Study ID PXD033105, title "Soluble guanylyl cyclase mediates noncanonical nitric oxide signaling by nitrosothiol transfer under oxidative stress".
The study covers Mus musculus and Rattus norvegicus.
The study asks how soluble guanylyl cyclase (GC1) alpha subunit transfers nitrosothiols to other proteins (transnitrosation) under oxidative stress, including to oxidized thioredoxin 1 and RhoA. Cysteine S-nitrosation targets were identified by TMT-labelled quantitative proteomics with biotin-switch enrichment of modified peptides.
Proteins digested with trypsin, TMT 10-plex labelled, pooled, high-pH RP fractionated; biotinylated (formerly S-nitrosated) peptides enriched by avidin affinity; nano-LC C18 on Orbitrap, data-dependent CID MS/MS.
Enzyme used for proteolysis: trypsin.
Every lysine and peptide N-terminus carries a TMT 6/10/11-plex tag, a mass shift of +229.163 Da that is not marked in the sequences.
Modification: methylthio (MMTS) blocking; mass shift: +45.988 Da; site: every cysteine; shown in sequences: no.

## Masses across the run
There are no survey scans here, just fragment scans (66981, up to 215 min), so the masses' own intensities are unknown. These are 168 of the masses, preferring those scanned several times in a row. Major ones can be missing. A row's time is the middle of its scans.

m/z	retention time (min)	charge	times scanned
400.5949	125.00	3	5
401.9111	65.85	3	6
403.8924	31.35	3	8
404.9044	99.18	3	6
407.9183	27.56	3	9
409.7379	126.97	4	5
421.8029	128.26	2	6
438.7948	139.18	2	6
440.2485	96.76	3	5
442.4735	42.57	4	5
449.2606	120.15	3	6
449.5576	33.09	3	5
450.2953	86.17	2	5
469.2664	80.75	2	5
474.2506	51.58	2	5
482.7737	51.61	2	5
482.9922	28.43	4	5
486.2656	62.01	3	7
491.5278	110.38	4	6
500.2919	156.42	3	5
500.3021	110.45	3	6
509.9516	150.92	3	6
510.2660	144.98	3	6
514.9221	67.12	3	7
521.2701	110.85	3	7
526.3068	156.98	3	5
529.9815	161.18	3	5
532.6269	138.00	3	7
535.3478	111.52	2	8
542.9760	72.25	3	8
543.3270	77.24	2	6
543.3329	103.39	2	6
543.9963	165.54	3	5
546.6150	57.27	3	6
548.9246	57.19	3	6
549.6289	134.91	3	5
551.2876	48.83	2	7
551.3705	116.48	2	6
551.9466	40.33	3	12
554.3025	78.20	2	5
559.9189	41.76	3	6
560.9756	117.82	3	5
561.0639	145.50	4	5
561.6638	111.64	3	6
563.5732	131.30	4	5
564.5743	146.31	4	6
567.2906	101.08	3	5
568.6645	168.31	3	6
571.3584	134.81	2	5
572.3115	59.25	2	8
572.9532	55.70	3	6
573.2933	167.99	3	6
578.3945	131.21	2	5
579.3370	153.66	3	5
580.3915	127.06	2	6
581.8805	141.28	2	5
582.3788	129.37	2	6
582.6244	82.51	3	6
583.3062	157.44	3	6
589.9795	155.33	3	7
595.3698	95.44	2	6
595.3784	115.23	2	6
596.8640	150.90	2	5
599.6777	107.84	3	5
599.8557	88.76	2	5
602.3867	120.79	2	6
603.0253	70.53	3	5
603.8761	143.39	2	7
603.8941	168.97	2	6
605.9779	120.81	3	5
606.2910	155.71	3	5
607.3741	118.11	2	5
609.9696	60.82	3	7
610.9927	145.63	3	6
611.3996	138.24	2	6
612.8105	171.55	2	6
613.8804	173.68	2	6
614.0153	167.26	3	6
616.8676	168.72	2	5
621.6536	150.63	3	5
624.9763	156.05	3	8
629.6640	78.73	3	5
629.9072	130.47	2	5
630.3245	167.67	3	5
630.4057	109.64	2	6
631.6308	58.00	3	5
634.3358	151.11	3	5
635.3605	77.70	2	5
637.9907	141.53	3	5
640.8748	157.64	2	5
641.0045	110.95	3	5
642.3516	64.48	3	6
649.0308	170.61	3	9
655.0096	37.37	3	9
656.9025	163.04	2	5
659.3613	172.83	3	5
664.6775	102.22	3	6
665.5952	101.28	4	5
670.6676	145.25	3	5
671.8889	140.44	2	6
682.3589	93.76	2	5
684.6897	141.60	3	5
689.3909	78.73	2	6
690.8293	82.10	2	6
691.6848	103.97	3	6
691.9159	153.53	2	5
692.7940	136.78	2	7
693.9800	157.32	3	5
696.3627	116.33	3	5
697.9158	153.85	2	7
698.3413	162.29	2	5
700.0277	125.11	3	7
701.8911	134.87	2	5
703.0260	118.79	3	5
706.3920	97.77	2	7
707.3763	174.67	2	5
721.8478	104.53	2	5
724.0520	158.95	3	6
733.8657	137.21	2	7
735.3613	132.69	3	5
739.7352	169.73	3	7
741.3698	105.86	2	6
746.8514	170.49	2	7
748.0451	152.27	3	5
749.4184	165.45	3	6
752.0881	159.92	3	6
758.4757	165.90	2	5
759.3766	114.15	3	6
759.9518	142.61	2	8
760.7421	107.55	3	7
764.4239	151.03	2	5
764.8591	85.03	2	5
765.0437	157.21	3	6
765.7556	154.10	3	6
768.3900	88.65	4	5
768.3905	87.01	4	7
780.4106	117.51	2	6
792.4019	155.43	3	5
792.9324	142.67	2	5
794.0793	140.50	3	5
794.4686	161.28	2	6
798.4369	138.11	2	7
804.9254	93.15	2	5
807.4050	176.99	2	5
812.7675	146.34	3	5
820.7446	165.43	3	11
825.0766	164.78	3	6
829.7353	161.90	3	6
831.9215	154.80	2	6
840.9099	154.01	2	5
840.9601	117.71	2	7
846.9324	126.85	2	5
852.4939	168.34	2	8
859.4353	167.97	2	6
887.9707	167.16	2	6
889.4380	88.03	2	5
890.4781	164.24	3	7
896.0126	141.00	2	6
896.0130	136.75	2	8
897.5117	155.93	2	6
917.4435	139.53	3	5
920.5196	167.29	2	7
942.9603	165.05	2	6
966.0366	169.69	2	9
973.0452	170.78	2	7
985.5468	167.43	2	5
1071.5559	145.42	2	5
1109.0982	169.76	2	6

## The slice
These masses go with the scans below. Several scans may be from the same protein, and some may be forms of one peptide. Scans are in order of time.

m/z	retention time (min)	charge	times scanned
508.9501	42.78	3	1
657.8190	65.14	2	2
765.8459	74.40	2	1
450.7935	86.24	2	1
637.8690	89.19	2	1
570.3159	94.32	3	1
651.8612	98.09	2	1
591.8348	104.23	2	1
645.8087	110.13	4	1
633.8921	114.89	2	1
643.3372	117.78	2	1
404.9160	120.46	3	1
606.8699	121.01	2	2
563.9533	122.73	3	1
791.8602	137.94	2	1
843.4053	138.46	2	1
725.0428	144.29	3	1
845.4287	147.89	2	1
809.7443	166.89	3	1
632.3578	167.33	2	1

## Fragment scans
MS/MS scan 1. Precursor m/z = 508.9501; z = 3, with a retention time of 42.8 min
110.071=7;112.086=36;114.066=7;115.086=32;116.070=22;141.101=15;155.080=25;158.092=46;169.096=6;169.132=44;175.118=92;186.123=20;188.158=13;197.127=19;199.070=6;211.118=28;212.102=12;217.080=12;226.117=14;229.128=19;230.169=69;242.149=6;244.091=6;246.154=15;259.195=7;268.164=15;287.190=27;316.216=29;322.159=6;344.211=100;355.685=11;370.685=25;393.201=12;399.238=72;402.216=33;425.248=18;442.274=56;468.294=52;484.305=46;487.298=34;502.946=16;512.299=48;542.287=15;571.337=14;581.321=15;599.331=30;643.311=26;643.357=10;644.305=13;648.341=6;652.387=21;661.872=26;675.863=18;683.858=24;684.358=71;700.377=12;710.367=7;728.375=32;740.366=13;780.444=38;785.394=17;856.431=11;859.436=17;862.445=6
Labelled peaks:
- y1, 175.118
- y2, 246.154
- y4, 442.274
- y8^2, 399.238
- b1, 287.190
- b2, 344.211
- b4, 512.299
- b5, 599.331
- b6, 728.375
- b7, 785.394
- b8, 856.431
- b10^2, 542.287
- b13^2, 675.863
- y1-NH3, 158.092
- y2-NH3, 229.128
- y4-NH3, 425.248
- y6-NH3, 652.387
- y8-NH3, 780.444
- b5-H2O, 581.321
- b6-H2O, 710.367
- a1, 259.195
- a2, 316.216
- a4, 484.305
- a5, 571.337
- a6, 700.377
- parent-H2O^3, 502.946
- internal PA-CO, 141.101
- internal GP, 155.080
- internal PA, 169.096
- internal PV-CO, 169.132
- internal PV, 197.127
- internal SE-H2O, 199.070
- internal SE, 217.080
- internal GPA, 226.117
- internal PVA, 268.164
- imm R-NH3, 112.086
- tag ion, 230.169
Hits:
1. GGPASEGAARPVAR (confident)
Protein: Macrophage colony-stimulating factor 1 (Csf1, Q8JZQ0, Rattus norvegicus)

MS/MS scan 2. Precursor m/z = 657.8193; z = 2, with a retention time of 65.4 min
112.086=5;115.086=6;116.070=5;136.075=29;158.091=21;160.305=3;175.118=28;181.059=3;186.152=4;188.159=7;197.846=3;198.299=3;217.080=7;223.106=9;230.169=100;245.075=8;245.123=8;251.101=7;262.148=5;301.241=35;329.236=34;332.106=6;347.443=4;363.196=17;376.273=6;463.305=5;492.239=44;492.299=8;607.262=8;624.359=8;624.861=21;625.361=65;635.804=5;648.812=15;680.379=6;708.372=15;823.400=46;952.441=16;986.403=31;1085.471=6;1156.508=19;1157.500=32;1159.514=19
Labelled peaks:
- y1, 175.118
- y2, 262.148
- y3, 363.196
- y4, 492.239
- y5, 607.262
- y8, 986.403
- b1, 329.236
- b2, 492.299
- b4, 708.372
- b5, 823.400
- b6, 952.441
- y1-NH3, 158.091
- y2-NH3, 245.123
- a1, 301.241
- a4, 680.379
- parent-H2O^2, 648.812
- internal SE, 217.080
- internal YS-CO, 223.106
- internal ED, 245.075
- internal YS, 251.101
- internal SED, 332.106
- imm R-NH3, 112.086
- imm Y, 136.075
- tag ion, 230.169
Hits:
1. VYSEDETSR (confident)
Protein: Growth factor receptor-bound protein 14 (Grb14, O88900, Rattus norvegicus)

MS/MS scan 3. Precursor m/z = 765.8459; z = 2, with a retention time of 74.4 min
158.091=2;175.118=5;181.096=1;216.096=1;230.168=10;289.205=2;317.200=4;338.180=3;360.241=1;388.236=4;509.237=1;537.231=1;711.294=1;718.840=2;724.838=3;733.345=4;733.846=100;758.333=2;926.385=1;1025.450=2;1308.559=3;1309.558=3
Labelled peaks:
- y1, 175.118
- b1, 317.200
- b2, 388.236
- b3, 537.231
- b5, 711.294
- b7, 926.385
- b8, 1025.450
- y1-NH3, 158.091
- a1, 289.205
- a2, 360.241
- a3, 509.237
- parent-CH4SO^2, 733.846
- tag ion, 230.168
Hits:
1. SACSSQSVSPM[+15.9949]R (confident)
Protein: Growth factor receptor-bound protein 14 (Grb14, O88900, Rattus norvegicus)

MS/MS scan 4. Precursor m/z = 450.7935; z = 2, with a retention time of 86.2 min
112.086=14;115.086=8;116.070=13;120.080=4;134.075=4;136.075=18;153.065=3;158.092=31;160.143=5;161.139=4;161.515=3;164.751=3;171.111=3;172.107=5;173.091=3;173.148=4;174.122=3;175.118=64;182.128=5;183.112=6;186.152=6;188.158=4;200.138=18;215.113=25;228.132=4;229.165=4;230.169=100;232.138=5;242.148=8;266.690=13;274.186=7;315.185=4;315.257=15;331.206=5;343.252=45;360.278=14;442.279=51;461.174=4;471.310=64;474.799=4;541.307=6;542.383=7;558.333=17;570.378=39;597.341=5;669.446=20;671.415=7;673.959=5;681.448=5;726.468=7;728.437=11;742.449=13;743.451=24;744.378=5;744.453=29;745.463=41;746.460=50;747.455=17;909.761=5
Labelled peaks: no assignments
Hits: no reliable match

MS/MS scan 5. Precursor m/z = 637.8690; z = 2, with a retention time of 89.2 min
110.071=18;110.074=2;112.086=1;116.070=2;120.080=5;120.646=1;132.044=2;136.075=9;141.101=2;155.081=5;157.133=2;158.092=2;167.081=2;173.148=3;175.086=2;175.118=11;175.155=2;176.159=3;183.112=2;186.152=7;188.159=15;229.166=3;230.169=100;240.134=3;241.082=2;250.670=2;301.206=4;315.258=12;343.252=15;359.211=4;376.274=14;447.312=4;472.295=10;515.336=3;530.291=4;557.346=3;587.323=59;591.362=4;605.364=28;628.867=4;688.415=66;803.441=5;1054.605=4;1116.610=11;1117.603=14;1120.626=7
Labelled peaks:
- y1, 376.274
- y2, 447.312
- y4, 591.362
- y5, 688.415
- y6, 803.441
- b1, 343.252
- b2, 472.295
- b3, 587.323
- a1, 315.258
- parent-H2O^2, 628.867
- tag ion, 230.169
Hits:
1. IEDPGSAK (confident)
Protein: Macrophage colony-stimulating factor 1 (Csf1, Q8JZQ0, Rattus norvegicus)

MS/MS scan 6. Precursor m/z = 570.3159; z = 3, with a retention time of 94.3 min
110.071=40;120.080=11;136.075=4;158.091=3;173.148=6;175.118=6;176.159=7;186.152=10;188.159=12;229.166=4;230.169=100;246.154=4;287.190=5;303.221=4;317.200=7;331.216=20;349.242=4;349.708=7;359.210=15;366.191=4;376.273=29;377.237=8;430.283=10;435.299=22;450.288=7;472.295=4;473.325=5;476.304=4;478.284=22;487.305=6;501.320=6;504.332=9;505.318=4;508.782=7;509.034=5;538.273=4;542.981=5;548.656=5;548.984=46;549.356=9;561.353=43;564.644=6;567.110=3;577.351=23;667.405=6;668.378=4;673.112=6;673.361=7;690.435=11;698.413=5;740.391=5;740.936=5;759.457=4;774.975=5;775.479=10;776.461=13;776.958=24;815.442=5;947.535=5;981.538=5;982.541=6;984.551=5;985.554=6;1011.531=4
Labelled peaks:
- y1, 376.273
- y2, 504.332
- y3, 561.353
- y4, 698.413
- y4^2, 349.708
- b1, 331.216
- b2, 478.284
- b3, 577.351
- b4, 690.435
- b7, 1011.531
- y2-NH3, 487.305
- b5-H2O, 759.457
- b7-CH4SO, 947.535
- a1, 303.221
- a2, 450.288
- a3, 549.356
- parent-CH4SO^3, 548.984
- parent-NH3^3, 564.644
- imm H, 110.071
- imm F, 120.080
- tag ion, 230.169
Hits:
1. TFVLSM[+15.9949]SHGQK (confident)
Protein: Growth factor receptor-bound protein 14 (Grb14, O88900, Rattus norvegicus)

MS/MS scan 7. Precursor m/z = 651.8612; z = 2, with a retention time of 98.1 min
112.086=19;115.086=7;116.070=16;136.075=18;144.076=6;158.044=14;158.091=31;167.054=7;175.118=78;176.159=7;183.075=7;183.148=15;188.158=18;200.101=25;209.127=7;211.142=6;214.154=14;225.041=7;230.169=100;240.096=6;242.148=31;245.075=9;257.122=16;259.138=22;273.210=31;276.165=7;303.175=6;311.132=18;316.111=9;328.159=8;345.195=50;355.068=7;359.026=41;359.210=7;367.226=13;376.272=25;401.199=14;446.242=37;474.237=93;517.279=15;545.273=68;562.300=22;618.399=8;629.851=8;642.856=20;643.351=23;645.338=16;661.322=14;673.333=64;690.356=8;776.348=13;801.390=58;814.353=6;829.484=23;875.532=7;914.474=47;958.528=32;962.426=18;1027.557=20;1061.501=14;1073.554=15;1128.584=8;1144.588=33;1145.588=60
Labelled peaks:
- y1, 175.118
- y2, 276.165
- y7, 829.484
- y8, 958.528
- b1, 345.195
- b2, 474.237
- b3, 545.273
- b4, 673.333
- b5, 801.390
- b6, 914.474
- b7, 1027.557
- y1-NH3, 158.091
- y2-NH3, 259.138
- a2, 446.242
- a3, 517.279
- a4, 645.338
- parent-H2O^2, 642.856
- parent-NH3^2, 643.351
- internal AQ, 200.101
- internal QL-CO, 214.154
- internal QL, 242.148
- internal QQ, 257.122
- internal AQQ, 328.159
- imm R-NH3, 112.086
- tag ion, 230.169
Hits:
1. DEAQQLITR (confident)
Protein: Growth factor receptor-bound protein 14 (Grb14, O88900, Rattus norvegicus)

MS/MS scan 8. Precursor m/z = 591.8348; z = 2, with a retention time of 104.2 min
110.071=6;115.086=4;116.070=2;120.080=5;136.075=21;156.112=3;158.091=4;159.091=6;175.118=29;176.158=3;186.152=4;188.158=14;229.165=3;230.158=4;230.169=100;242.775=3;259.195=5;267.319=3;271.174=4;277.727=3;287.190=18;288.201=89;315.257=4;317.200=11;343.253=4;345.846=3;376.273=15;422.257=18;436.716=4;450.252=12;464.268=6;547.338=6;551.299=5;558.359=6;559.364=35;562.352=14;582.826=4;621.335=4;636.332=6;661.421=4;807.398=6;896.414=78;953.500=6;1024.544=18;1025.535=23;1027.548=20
Labelled peaks: no assignments
Hits: no reliable match

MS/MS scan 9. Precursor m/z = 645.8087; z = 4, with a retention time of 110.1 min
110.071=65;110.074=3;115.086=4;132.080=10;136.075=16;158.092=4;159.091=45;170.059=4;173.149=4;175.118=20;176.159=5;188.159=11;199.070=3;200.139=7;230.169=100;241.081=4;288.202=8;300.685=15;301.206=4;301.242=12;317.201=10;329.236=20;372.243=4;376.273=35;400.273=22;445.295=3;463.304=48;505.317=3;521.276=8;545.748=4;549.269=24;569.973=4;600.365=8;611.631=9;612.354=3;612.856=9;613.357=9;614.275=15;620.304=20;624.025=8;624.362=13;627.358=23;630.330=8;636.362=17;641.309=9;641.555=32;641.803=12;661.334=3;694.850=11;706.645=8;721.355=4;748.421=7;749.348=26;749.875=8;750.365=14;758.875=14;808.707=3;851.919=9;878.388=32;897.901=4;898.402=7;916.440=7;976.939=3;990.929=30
Labelled peaks:
- y1, 376.273
- y2, 463.304
- y3, 600.365
- y3^2, 300.685
- y9^2, 630.330
- y10^2, 694.850
- y11^2, 758.875
- y12^2, 851.919
- y13^2, 916.440
- b1, 329.236
- b2, 400.273
- b3, 549.269
- b4, 620.304
- b5, 749.348
- b6, 878.388
- b13^2, 897.901
- b15^2, 990.929
- b16^3, 706.645
- y2-H2O, 445.295
- y11-H2O^2, 749.875
- y11-NH3^2, 750.365
- a1, 301.242
- a3, 521.276
- a5, 721.355
- parent-H2O^4, 641.309
- parent-NH3^4, 641.555
- imm H, 110.071
- imm W, 159.091
- tag ion, 230.169
- parent-NH3^4 isotope, 641.803
- b13^2 isotope, 898.402
Hits:
1. VACAEEWQESRTEGEHSK (confident)
Protein: TIP41-like protein (Tiprl, A2VCX1, Rattus norvegicus)

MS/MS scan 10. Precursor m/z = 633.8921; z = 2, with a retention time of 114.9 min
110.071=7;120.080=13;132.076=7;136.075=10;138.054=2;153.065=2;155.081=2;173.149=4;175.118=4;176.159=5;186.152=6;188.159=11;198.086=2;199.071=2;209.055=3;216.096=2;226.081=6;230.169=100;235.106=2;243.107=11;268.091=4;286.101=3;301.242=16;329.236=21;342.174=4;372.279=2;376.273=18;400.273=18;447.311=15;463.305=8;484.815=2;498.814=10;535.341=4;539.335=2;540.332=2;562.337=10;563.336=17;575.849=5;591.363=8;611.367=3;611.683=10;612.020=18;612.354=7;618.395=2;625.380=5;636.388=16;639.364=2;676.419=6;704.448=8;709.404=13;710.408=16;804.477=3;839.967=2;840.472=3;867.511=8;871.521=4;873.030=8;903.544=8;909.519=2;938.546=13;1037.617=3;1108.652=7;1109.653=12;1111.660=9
Labelled peaks:
- y1, 376.273
- y2, 463.305
- y3, 591.363
- y4, 704.448
- y5, 867.511
- y6, 938.546
- b1, 329.236
- b2, 400.273
- b3, 563.336
- b4, 676.419
- b5, 804.477
- a1, 301.242
- a2, 372.279
- a3, 535.341
- parent-NH3^2, 625.380
- imm Y, 136.075
- tag ion, 230.169
Hits:
1. VAYLQSK (confident)
Protein: Transcription termination factor 3, mitochondrial (Mterf3, Q6P6Q6, Rattus norvegicus)

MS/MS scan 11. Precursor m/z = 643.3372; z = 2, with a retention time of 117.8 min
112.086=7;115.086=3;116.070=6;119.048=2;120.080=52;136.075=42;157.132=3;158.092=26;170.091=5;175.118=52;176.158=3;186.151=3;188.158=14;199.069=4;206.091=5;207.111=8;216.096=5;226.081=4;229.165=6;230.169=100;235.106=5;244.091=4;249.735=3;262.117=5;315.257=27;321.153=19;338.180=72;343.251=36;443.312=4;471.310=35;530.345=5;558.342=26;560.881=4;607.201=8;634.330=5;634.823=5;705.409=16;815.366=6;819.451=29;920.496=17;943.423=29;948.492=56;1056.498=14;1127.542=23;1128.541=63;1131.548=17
Labelled peaks:
- y1, 175.118
- y2, 338.180
- y6, 815.366
- y7, 943.423
- b1, 343.251
- b2, 471.310
- b3, 558.342
- b4, 705.409
- b5, 819.451
- b6, 948.492
- y1-NH3, 158.092
- y2-NH3, 321.153
- a1, 315.257
- a2, 443.312
- a3, 530.345
- a6, 920.496
- parent-H2O^2, 634.330
- parent-NH3^2, 634.823
- internal SF-CO, 207.111
- internal QS, 216.096
- internal NE-H2O, 226.081
- internal SF, 235.106
- internal NE, 244.091
- internal FN, 262.117
- imm R-NH3, 112.086
- imm F, 120.080
- imm Y, 136.075
- tag ion, 230.169
Hits:
1. LQSFNEYR (confident)
Protein: Prostaglandin G/H synthase 1 (Ptgs1, Q63921, Rattus norvegicus)

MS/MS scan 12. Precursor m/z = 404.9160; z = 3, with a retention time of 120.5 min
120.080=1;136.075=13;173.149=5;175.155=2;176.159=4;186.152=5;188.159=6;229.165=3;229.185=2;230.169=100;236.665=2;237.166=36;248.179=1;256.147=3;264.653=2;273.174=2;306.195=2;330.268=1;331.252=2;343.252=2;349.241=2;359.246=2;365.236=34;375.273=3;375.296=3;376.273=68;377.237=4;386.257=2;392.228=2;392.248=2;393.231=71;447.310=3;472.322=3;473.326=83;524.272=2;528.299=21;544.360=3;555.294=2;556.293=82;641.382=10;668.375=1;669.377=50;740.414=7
Labelled peaks:
- y1, 376.273
- y2, 473.326
- y2^2, 237.166
- y3, 544.360
- b5, 669.377
- b6, 740.414
- y1-NH3, 359.246
- a2, 386.257
- a5, 641.382
- tag ion, 230.169
Hits:
1. SPASPAPK (likely)
Protein: Protein kintoun (Dnaaf2, Q5FVL7, Rattus norvegicus), if the peptide is right

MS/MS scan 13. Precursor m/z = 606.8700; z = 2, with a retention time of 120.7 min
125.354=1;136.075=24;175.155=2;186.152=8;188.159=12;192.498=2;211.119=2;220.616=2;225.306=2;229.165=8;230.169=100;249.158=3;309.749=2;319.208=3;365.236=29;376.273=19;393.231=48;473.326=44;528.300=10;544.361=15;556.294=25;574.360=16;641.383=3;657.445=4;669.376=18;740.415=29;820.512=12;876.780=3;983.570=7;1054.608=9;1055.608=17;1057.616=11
Labelled peaks:
- y1, 376.273
- y2, 473.326
- y3, 544.361
- b5, 669.376
- b6, 740.415
- a5, 641.383
- tag ion, 230.169
Hits:
1. SPASPAPK (probable)
Protein: Protein kintoun (Dnaaf2, Q5FVL7, Rattus norvegicus)

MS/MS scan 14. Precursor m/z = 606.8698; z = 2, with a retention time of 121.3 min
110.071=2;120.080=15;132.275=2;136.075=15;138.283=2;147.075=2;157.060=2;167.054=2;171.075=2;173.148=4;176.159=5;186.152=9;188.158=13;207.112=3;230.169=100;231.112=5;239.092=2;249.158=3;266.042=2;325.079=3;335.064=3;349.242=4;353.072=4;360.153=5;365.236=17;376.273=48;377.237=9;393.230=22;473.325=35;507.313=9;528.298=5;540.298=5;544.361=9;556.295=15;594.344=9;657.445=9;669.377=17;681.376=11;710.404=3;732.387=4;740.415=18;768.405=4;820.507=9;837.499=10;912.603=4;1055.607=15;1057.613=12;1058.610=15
Same precursor as scan 13. Recurring here: that scan's b5, b6, y1, y2 and y3.
Labelled peaks:
- y1, 376.273
- y2, 473.325
- y3, 544.361
- b5, 669.377
- b6, 740.415
- tag ion, 230.169
Hits:
1. SPASPAPK (probable)
Protein: Protein kintoun (Dnaaf2, Q5FVL7, Rattus norvegicus)

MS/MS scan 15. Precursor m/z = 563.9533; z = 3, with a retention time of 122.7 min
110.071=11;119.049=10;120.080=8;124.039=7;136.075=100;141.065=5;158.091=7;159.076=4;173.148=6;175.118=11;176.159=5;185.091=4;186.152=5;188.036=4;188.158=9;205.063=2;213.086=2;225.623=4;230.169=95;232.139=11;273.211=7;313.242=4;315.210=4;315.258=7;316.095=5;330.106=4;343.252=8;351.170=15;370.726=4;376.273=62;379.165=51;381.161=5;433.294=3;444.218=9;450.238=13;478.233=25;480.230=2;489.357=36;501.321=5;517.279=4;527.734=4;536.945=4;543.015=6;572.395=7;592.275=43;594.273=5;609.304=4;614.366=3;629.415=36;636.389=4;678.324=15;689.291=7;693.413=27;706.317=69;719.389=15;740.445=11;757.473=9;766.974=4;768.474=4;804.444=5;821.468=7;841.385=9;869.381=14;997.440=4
Labelled peaks:
- y1, 376.273
- y2, 489.357
- y3, 636.389
- y4, 693.413
- y5, 821.468
- b1, 379.165
- b2, 478.233
- b3, 592.275
- b4, 706.317
- b5, 869.381
- b6, 997.440
- y3-CH4SO, 572.395
- y4-CH4SO, 629.415
- y5-CH4SO, 757.473
- y5-NH3, 804.444
- b4-NH3, 689.291
- a1, 351.170
- a2, 450.238
- a4, 678.324
- a5, 841.385
- internal GM[+15.9949], 205.063
- imm Y, 136.075
- tag ion, 230.169
Hits:
1. CVNNYQGM[+15.9949]LK (confident)
Protein: TIP41-like protein (Tiprl, A2VCX1, Rattus norvegicus)

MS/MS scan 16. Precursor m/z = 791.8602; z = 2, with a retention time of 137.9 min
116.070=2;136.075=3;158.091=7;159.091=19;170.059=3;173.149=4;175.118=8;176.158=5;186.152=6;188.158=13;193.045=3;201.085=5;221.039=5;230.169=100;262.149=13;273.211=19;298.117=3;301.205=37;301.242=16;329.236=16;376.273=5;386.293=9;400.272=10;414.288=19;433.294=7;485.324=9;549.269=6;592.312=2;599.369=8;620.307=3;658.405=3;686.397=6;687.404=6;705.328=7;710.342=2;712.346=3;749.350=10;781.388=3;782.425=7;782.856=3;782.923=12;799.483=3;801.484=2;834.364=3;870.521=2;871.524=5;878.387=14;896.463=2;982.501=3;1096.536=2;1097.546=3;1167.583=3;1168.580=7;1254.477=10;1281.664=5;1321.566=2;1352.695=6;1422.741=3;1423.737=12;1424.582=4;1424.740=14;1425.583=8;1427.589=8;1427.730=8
Against scan 9, the neutral mass is about 997.50 Da lighter. Recurring here: that scan's b1, b2, b3, b4, b5 and b6.
Labelled peaks:
- y1, 175.118
- y2, 262.149
- y5, 705.328
- y6, 834.364
- y10, 1254.477
- b1, 329.236
- b2, 400.272
- b3, 549.269
- b4, 620.307
- b5, 749.350
- b6, 878.387
- b9, 1321.566
- y1-NH3, 158.091
- a1, 301.242
- a4, 592.312
- parent-H2O^2, 782.856
- imm W, 159.091
- tag ion, 230.169
Hits:
1. VACAEEWQESR (confident)
Protein: TIP41-like protein (Tiprl, A2VCX1, Rattus norvegicus)

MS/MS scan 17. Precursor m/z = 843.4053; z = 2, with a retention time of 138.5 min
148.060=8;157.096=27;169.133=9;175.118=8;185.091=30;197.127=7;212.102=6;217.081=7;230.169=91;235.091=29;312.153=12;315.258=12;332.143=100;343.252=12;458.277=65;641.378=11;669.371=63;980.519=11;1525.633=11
Labelled peaks:
- y1, 148.060
- y2, 235.091
- y3, 332.143
- b1, 343.252
- b2, 458.277
- b4, 669.371
- b7, 980.519
- y2-H2O, 217.081
- a1, 315.258
- a4, 641.378
- internal PS-CO, 157.096
- internal PV-CO, 169.133
- internal PS, 185.091
- internal PV, 197.127
- internal PN, 212.102
- internal PVD, 312.153
- tag ion, 230.169
Hits:
1. IDPNPVDSESAPSE (confident)
Protein: TIP41-like protein (Tiprl, A2VCX1, Rattus norvegicus)

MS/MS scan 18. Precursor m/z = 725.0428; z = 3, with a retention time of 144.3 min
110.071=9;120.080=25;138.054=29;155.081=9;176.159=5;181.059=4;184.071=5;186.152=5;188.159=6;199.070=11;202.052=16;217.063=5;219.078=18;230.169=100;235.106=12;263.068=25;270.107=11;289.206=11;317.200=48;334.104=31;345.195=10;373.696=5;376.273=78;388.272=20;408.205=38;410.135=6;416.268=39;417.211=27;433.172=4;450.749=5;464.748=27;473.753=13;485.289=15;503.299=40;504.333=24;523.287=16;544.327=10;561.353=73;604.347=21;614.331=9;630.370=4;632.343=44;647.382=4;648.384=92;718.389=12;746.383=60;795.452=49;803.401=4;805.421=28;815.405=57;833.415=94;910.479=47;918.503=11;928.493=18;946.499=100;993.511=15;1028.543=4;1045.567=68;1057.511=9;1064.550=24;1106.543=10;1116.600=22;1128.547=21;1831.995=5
Labelled peaks:
- y1, 376.273
- y2, 504.333
- y3, 561.353
- y4, 648.384
- y5, 795.452
- y6, 910.479
- y7, 1057.511
- y8, 1128.547
- b1, 317.200
- b2, 416.268
- b3, 503.299
- b4, 632.343
- b5, 746.383
- b6, 833.415
- b7, 946.499
- b8, 1045.567
- b9, 1116.600
- y3-NH3, 544.327
- y4-H2O, 630.370
- y7-CH4SO, 993.511
- y8-CH4SO, 1064.550
- b3-H2O, 485.289
- b4-H2O, 614.331
- b6-H2O, 815.405
- b7-H2O, 928.493
- b8-NH3, 1028.543
- a1, 289.206
- a2, 388.272
- a4, 604.347
- a5, 718.389
- a6, 805.421
- a7, 918.503
- internal AM[+15.9949], 219.078
- internal FS, 235.106
- internal M[+15.9949]D, 263.068
- internal AM[+15.9949]D, 334.104
- internal M[+15.9949]DF, 410.135
- internal VAM[+15.9949]D, 433.172
- imm F, 120.080
- tag ion, 230.169
Hits:
1. SVSENSLVAM[+15.9949]DFSGQK (confident)
Protein: Growth factor receptor-bound protein 14 (Grb14, O88900, Rattus norvegicus)

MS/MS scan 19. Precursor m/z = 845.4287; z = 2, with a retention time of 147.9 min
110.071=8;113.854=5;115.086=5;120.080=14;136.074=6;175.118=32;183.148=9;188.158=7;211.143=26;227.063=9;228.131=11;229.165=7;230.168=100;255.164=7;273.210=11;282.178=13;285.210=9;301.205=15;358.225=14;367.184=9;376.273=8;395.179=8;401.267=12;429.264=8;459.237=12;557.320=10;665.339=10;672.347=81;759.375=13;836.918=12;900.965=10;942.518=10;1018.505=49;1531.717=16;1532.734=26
Labelled peaks:
- y1, 175.118
- y9, 1018.505
- b1, 301.205
- b2, 358.225
- b3, 429.264
- b4, 557.320
- b5, 672.347
- b6, 759.375
- a1, 273.210
- a3, 401.267
- parent-NH3^2, 836.918
- internal PL-CO, 183.148
- internal PL, 211.143
- internal VQ, 228.131
- internal PLA, 282.178
- tag ion, 230.168
Hits:
1. AGAQDSPLAVQVCR (confident)
Protein: Growth factor receptor-bound protein 14 (Grb14, O88900, Rattus norvegicus)

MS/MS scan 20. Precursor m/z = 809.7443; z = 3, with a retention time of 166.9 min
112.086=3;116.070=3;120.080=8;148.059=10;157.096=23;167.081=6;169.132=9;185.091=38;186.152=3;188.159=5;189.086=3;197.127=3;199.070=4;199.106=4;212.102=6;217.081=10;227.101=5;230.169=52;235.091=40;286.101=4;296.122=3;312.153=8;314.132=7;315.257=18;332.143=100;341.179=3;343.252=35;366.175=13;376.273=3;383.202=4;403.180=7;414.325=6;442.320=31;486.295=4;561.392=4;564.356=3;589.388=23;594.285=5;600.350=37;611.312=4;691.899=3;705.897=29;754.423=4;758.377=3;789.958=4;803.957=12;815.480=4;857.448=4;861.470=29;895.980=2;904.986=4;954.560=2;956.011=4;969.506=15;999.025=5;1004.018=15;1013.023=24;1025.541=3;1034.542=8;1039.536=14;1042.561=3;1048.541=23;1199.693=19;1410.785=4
Relative to scan 17, this peptide measures about 741.42 Da heavier. The peaks in common include that scan's b1, y1, y2 and y3. Moved by the same mass: that scan's b2 to 1199.693 (b8 here), b4 to 1410.785 (b10 here).
Labelled peaks:
- y1, 148.059
- y2, 235.091
- y3, 332.143
- y4, 403.180
- b1, 343.252
- b2, 442.320
- b3, 589.388
- b5, 815.480
- b6^2, 486.295
- b8, 1199.693
- b8^2, 600.350
- b10, 1410.785
- b10^2, 705.897
- b11^2, 754.423
- b12^2, 803.957
- b13^2, 861.470
- b14^2, 904.986
- b15^2, 969.506
- b16^2, 1013.023
- b17^2, 1048.541
- y2-H2O, 217.081
- y3-H2O, 314.132
- b6-NH3, 954.560
- b14-H2O^2, 895.980
- b16-H2O^2, 1004.018
- b17-H2O^2, 1039.536
- a1, 315.257
- a2, 414.325
- a3, 561.392
- internal PS-CO, 157.096
- internal PS-H2O, 167.081
- internal PV-CO, 169.132
- internal PS, 185.091
- internal PV, 197.127
- internal PE-CO, 199.106
- internal PN, 212.102
- internal PE, 227.101
- internal PVD, 312.153
- internal PER, 383.202
- internal PERID, 611.312
- imm R-NH3, 112.086
- imm F, 120.080
- tag ion, 230.169
Hits:
1. LVFPERIDPNPVDSESAPSE (confident)
Protein: TIP41-like protein (Tiprl, A2VCX1, Rattus norvegicus)

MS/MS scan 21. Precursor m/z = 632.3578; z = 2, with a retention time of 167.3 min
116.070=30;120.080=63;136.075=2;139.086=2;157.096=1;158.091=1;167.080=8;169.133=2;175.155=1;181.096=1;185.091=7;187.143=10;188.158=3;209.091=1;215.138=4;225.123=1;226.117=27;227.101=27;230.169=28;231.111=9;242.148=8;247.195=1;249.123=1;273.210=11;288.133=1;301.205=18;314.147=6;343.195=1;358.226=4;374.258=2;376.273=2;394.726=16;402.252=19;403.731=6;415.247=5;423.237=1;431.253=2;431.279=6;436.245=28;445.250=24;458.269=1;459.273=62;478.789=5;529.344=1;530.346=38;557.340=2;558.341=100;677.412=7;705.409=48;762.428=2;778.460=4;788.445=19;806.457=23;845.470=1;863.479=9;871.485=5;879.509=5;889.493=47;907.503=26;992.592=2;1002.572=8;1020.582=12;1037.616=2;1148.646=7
Labelled peaks: no assignments
Hits: unassigned

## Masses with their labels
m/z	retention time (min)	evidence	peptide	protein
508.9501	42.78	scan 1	GGPASEGAARPVAR	Csf1
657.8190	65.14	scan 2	VYSEDETSR	Grb14
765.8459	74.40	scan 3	SACSSQSVSPM[+15.9949]R	Grb14
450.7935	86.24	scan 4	unlabelled	-
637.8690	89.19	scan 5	IEDPGSAK	Csf1
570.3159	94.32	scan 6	TFVLSM[+15.9949]SHGQK	Grb14
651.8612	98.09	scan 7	DEAQQLITR	Grb14
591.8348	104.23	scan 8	unlabelled	-
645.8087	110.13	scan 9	VACAEEWQESRTEGEHSK	Tiprl
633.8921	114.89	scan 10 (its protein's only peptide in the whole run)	VAYLQSK	Mterf3 (rests on one peptide)
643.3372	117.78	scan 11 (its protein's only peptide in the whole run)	LQSFNEYR	Ptgs1 (rests on one peptide)
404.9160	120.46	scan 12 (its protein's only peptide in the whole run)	SPASPAPK (uncertain)	Dnaaf2, if the peptide is right (rests on one peptide)
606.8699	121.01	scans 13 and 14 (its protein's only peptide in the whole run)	SPASPAPK	Dnaaf2 (rests on one peptide)
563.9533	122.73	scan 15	CVNNYQGM[+15.9949]LK	Tiprl
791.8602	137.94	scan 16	VACAEEWQESR	Tiprl
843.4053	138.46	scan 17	IDPNPVDSESAPSE	Tiprl
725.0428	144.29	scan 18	SVSENSLVAM[+15.9949]DFSGQK	Grb14
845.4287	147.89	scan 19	AGAQDSPLAVQVCR	Grb14
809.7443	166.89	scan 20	LVFPERIDPNPVDSESAPSE	Tiprl
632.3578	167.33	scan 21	unlabelled	-

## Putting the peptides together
- Scans 1 and 5: 2 peptides of Macrophage colony-stimulating factor 1 (Csf1, Q8JZQ0, Rattus norvegicus). These scans cover residues 242-249 and 475-488 of its 566 residues.
- Scans 2, 3, 6, 7, 18 and 19: 6 peptides of Growth factor receptor-bound protein 14 (Grb14, O88900, Rattus norvegicus). These scans cover residues 15-28, 110-118, 356-383, 445-453 and 472-482 of its 538 residues.
- Scans 9, 15, 16, 17 and 20: 5 peptides of TIP41-like protein (Tiprl, A2VCX1, Rattus norvegicus). These scans cover residues 75-102 and 252-271 of its 271 residues.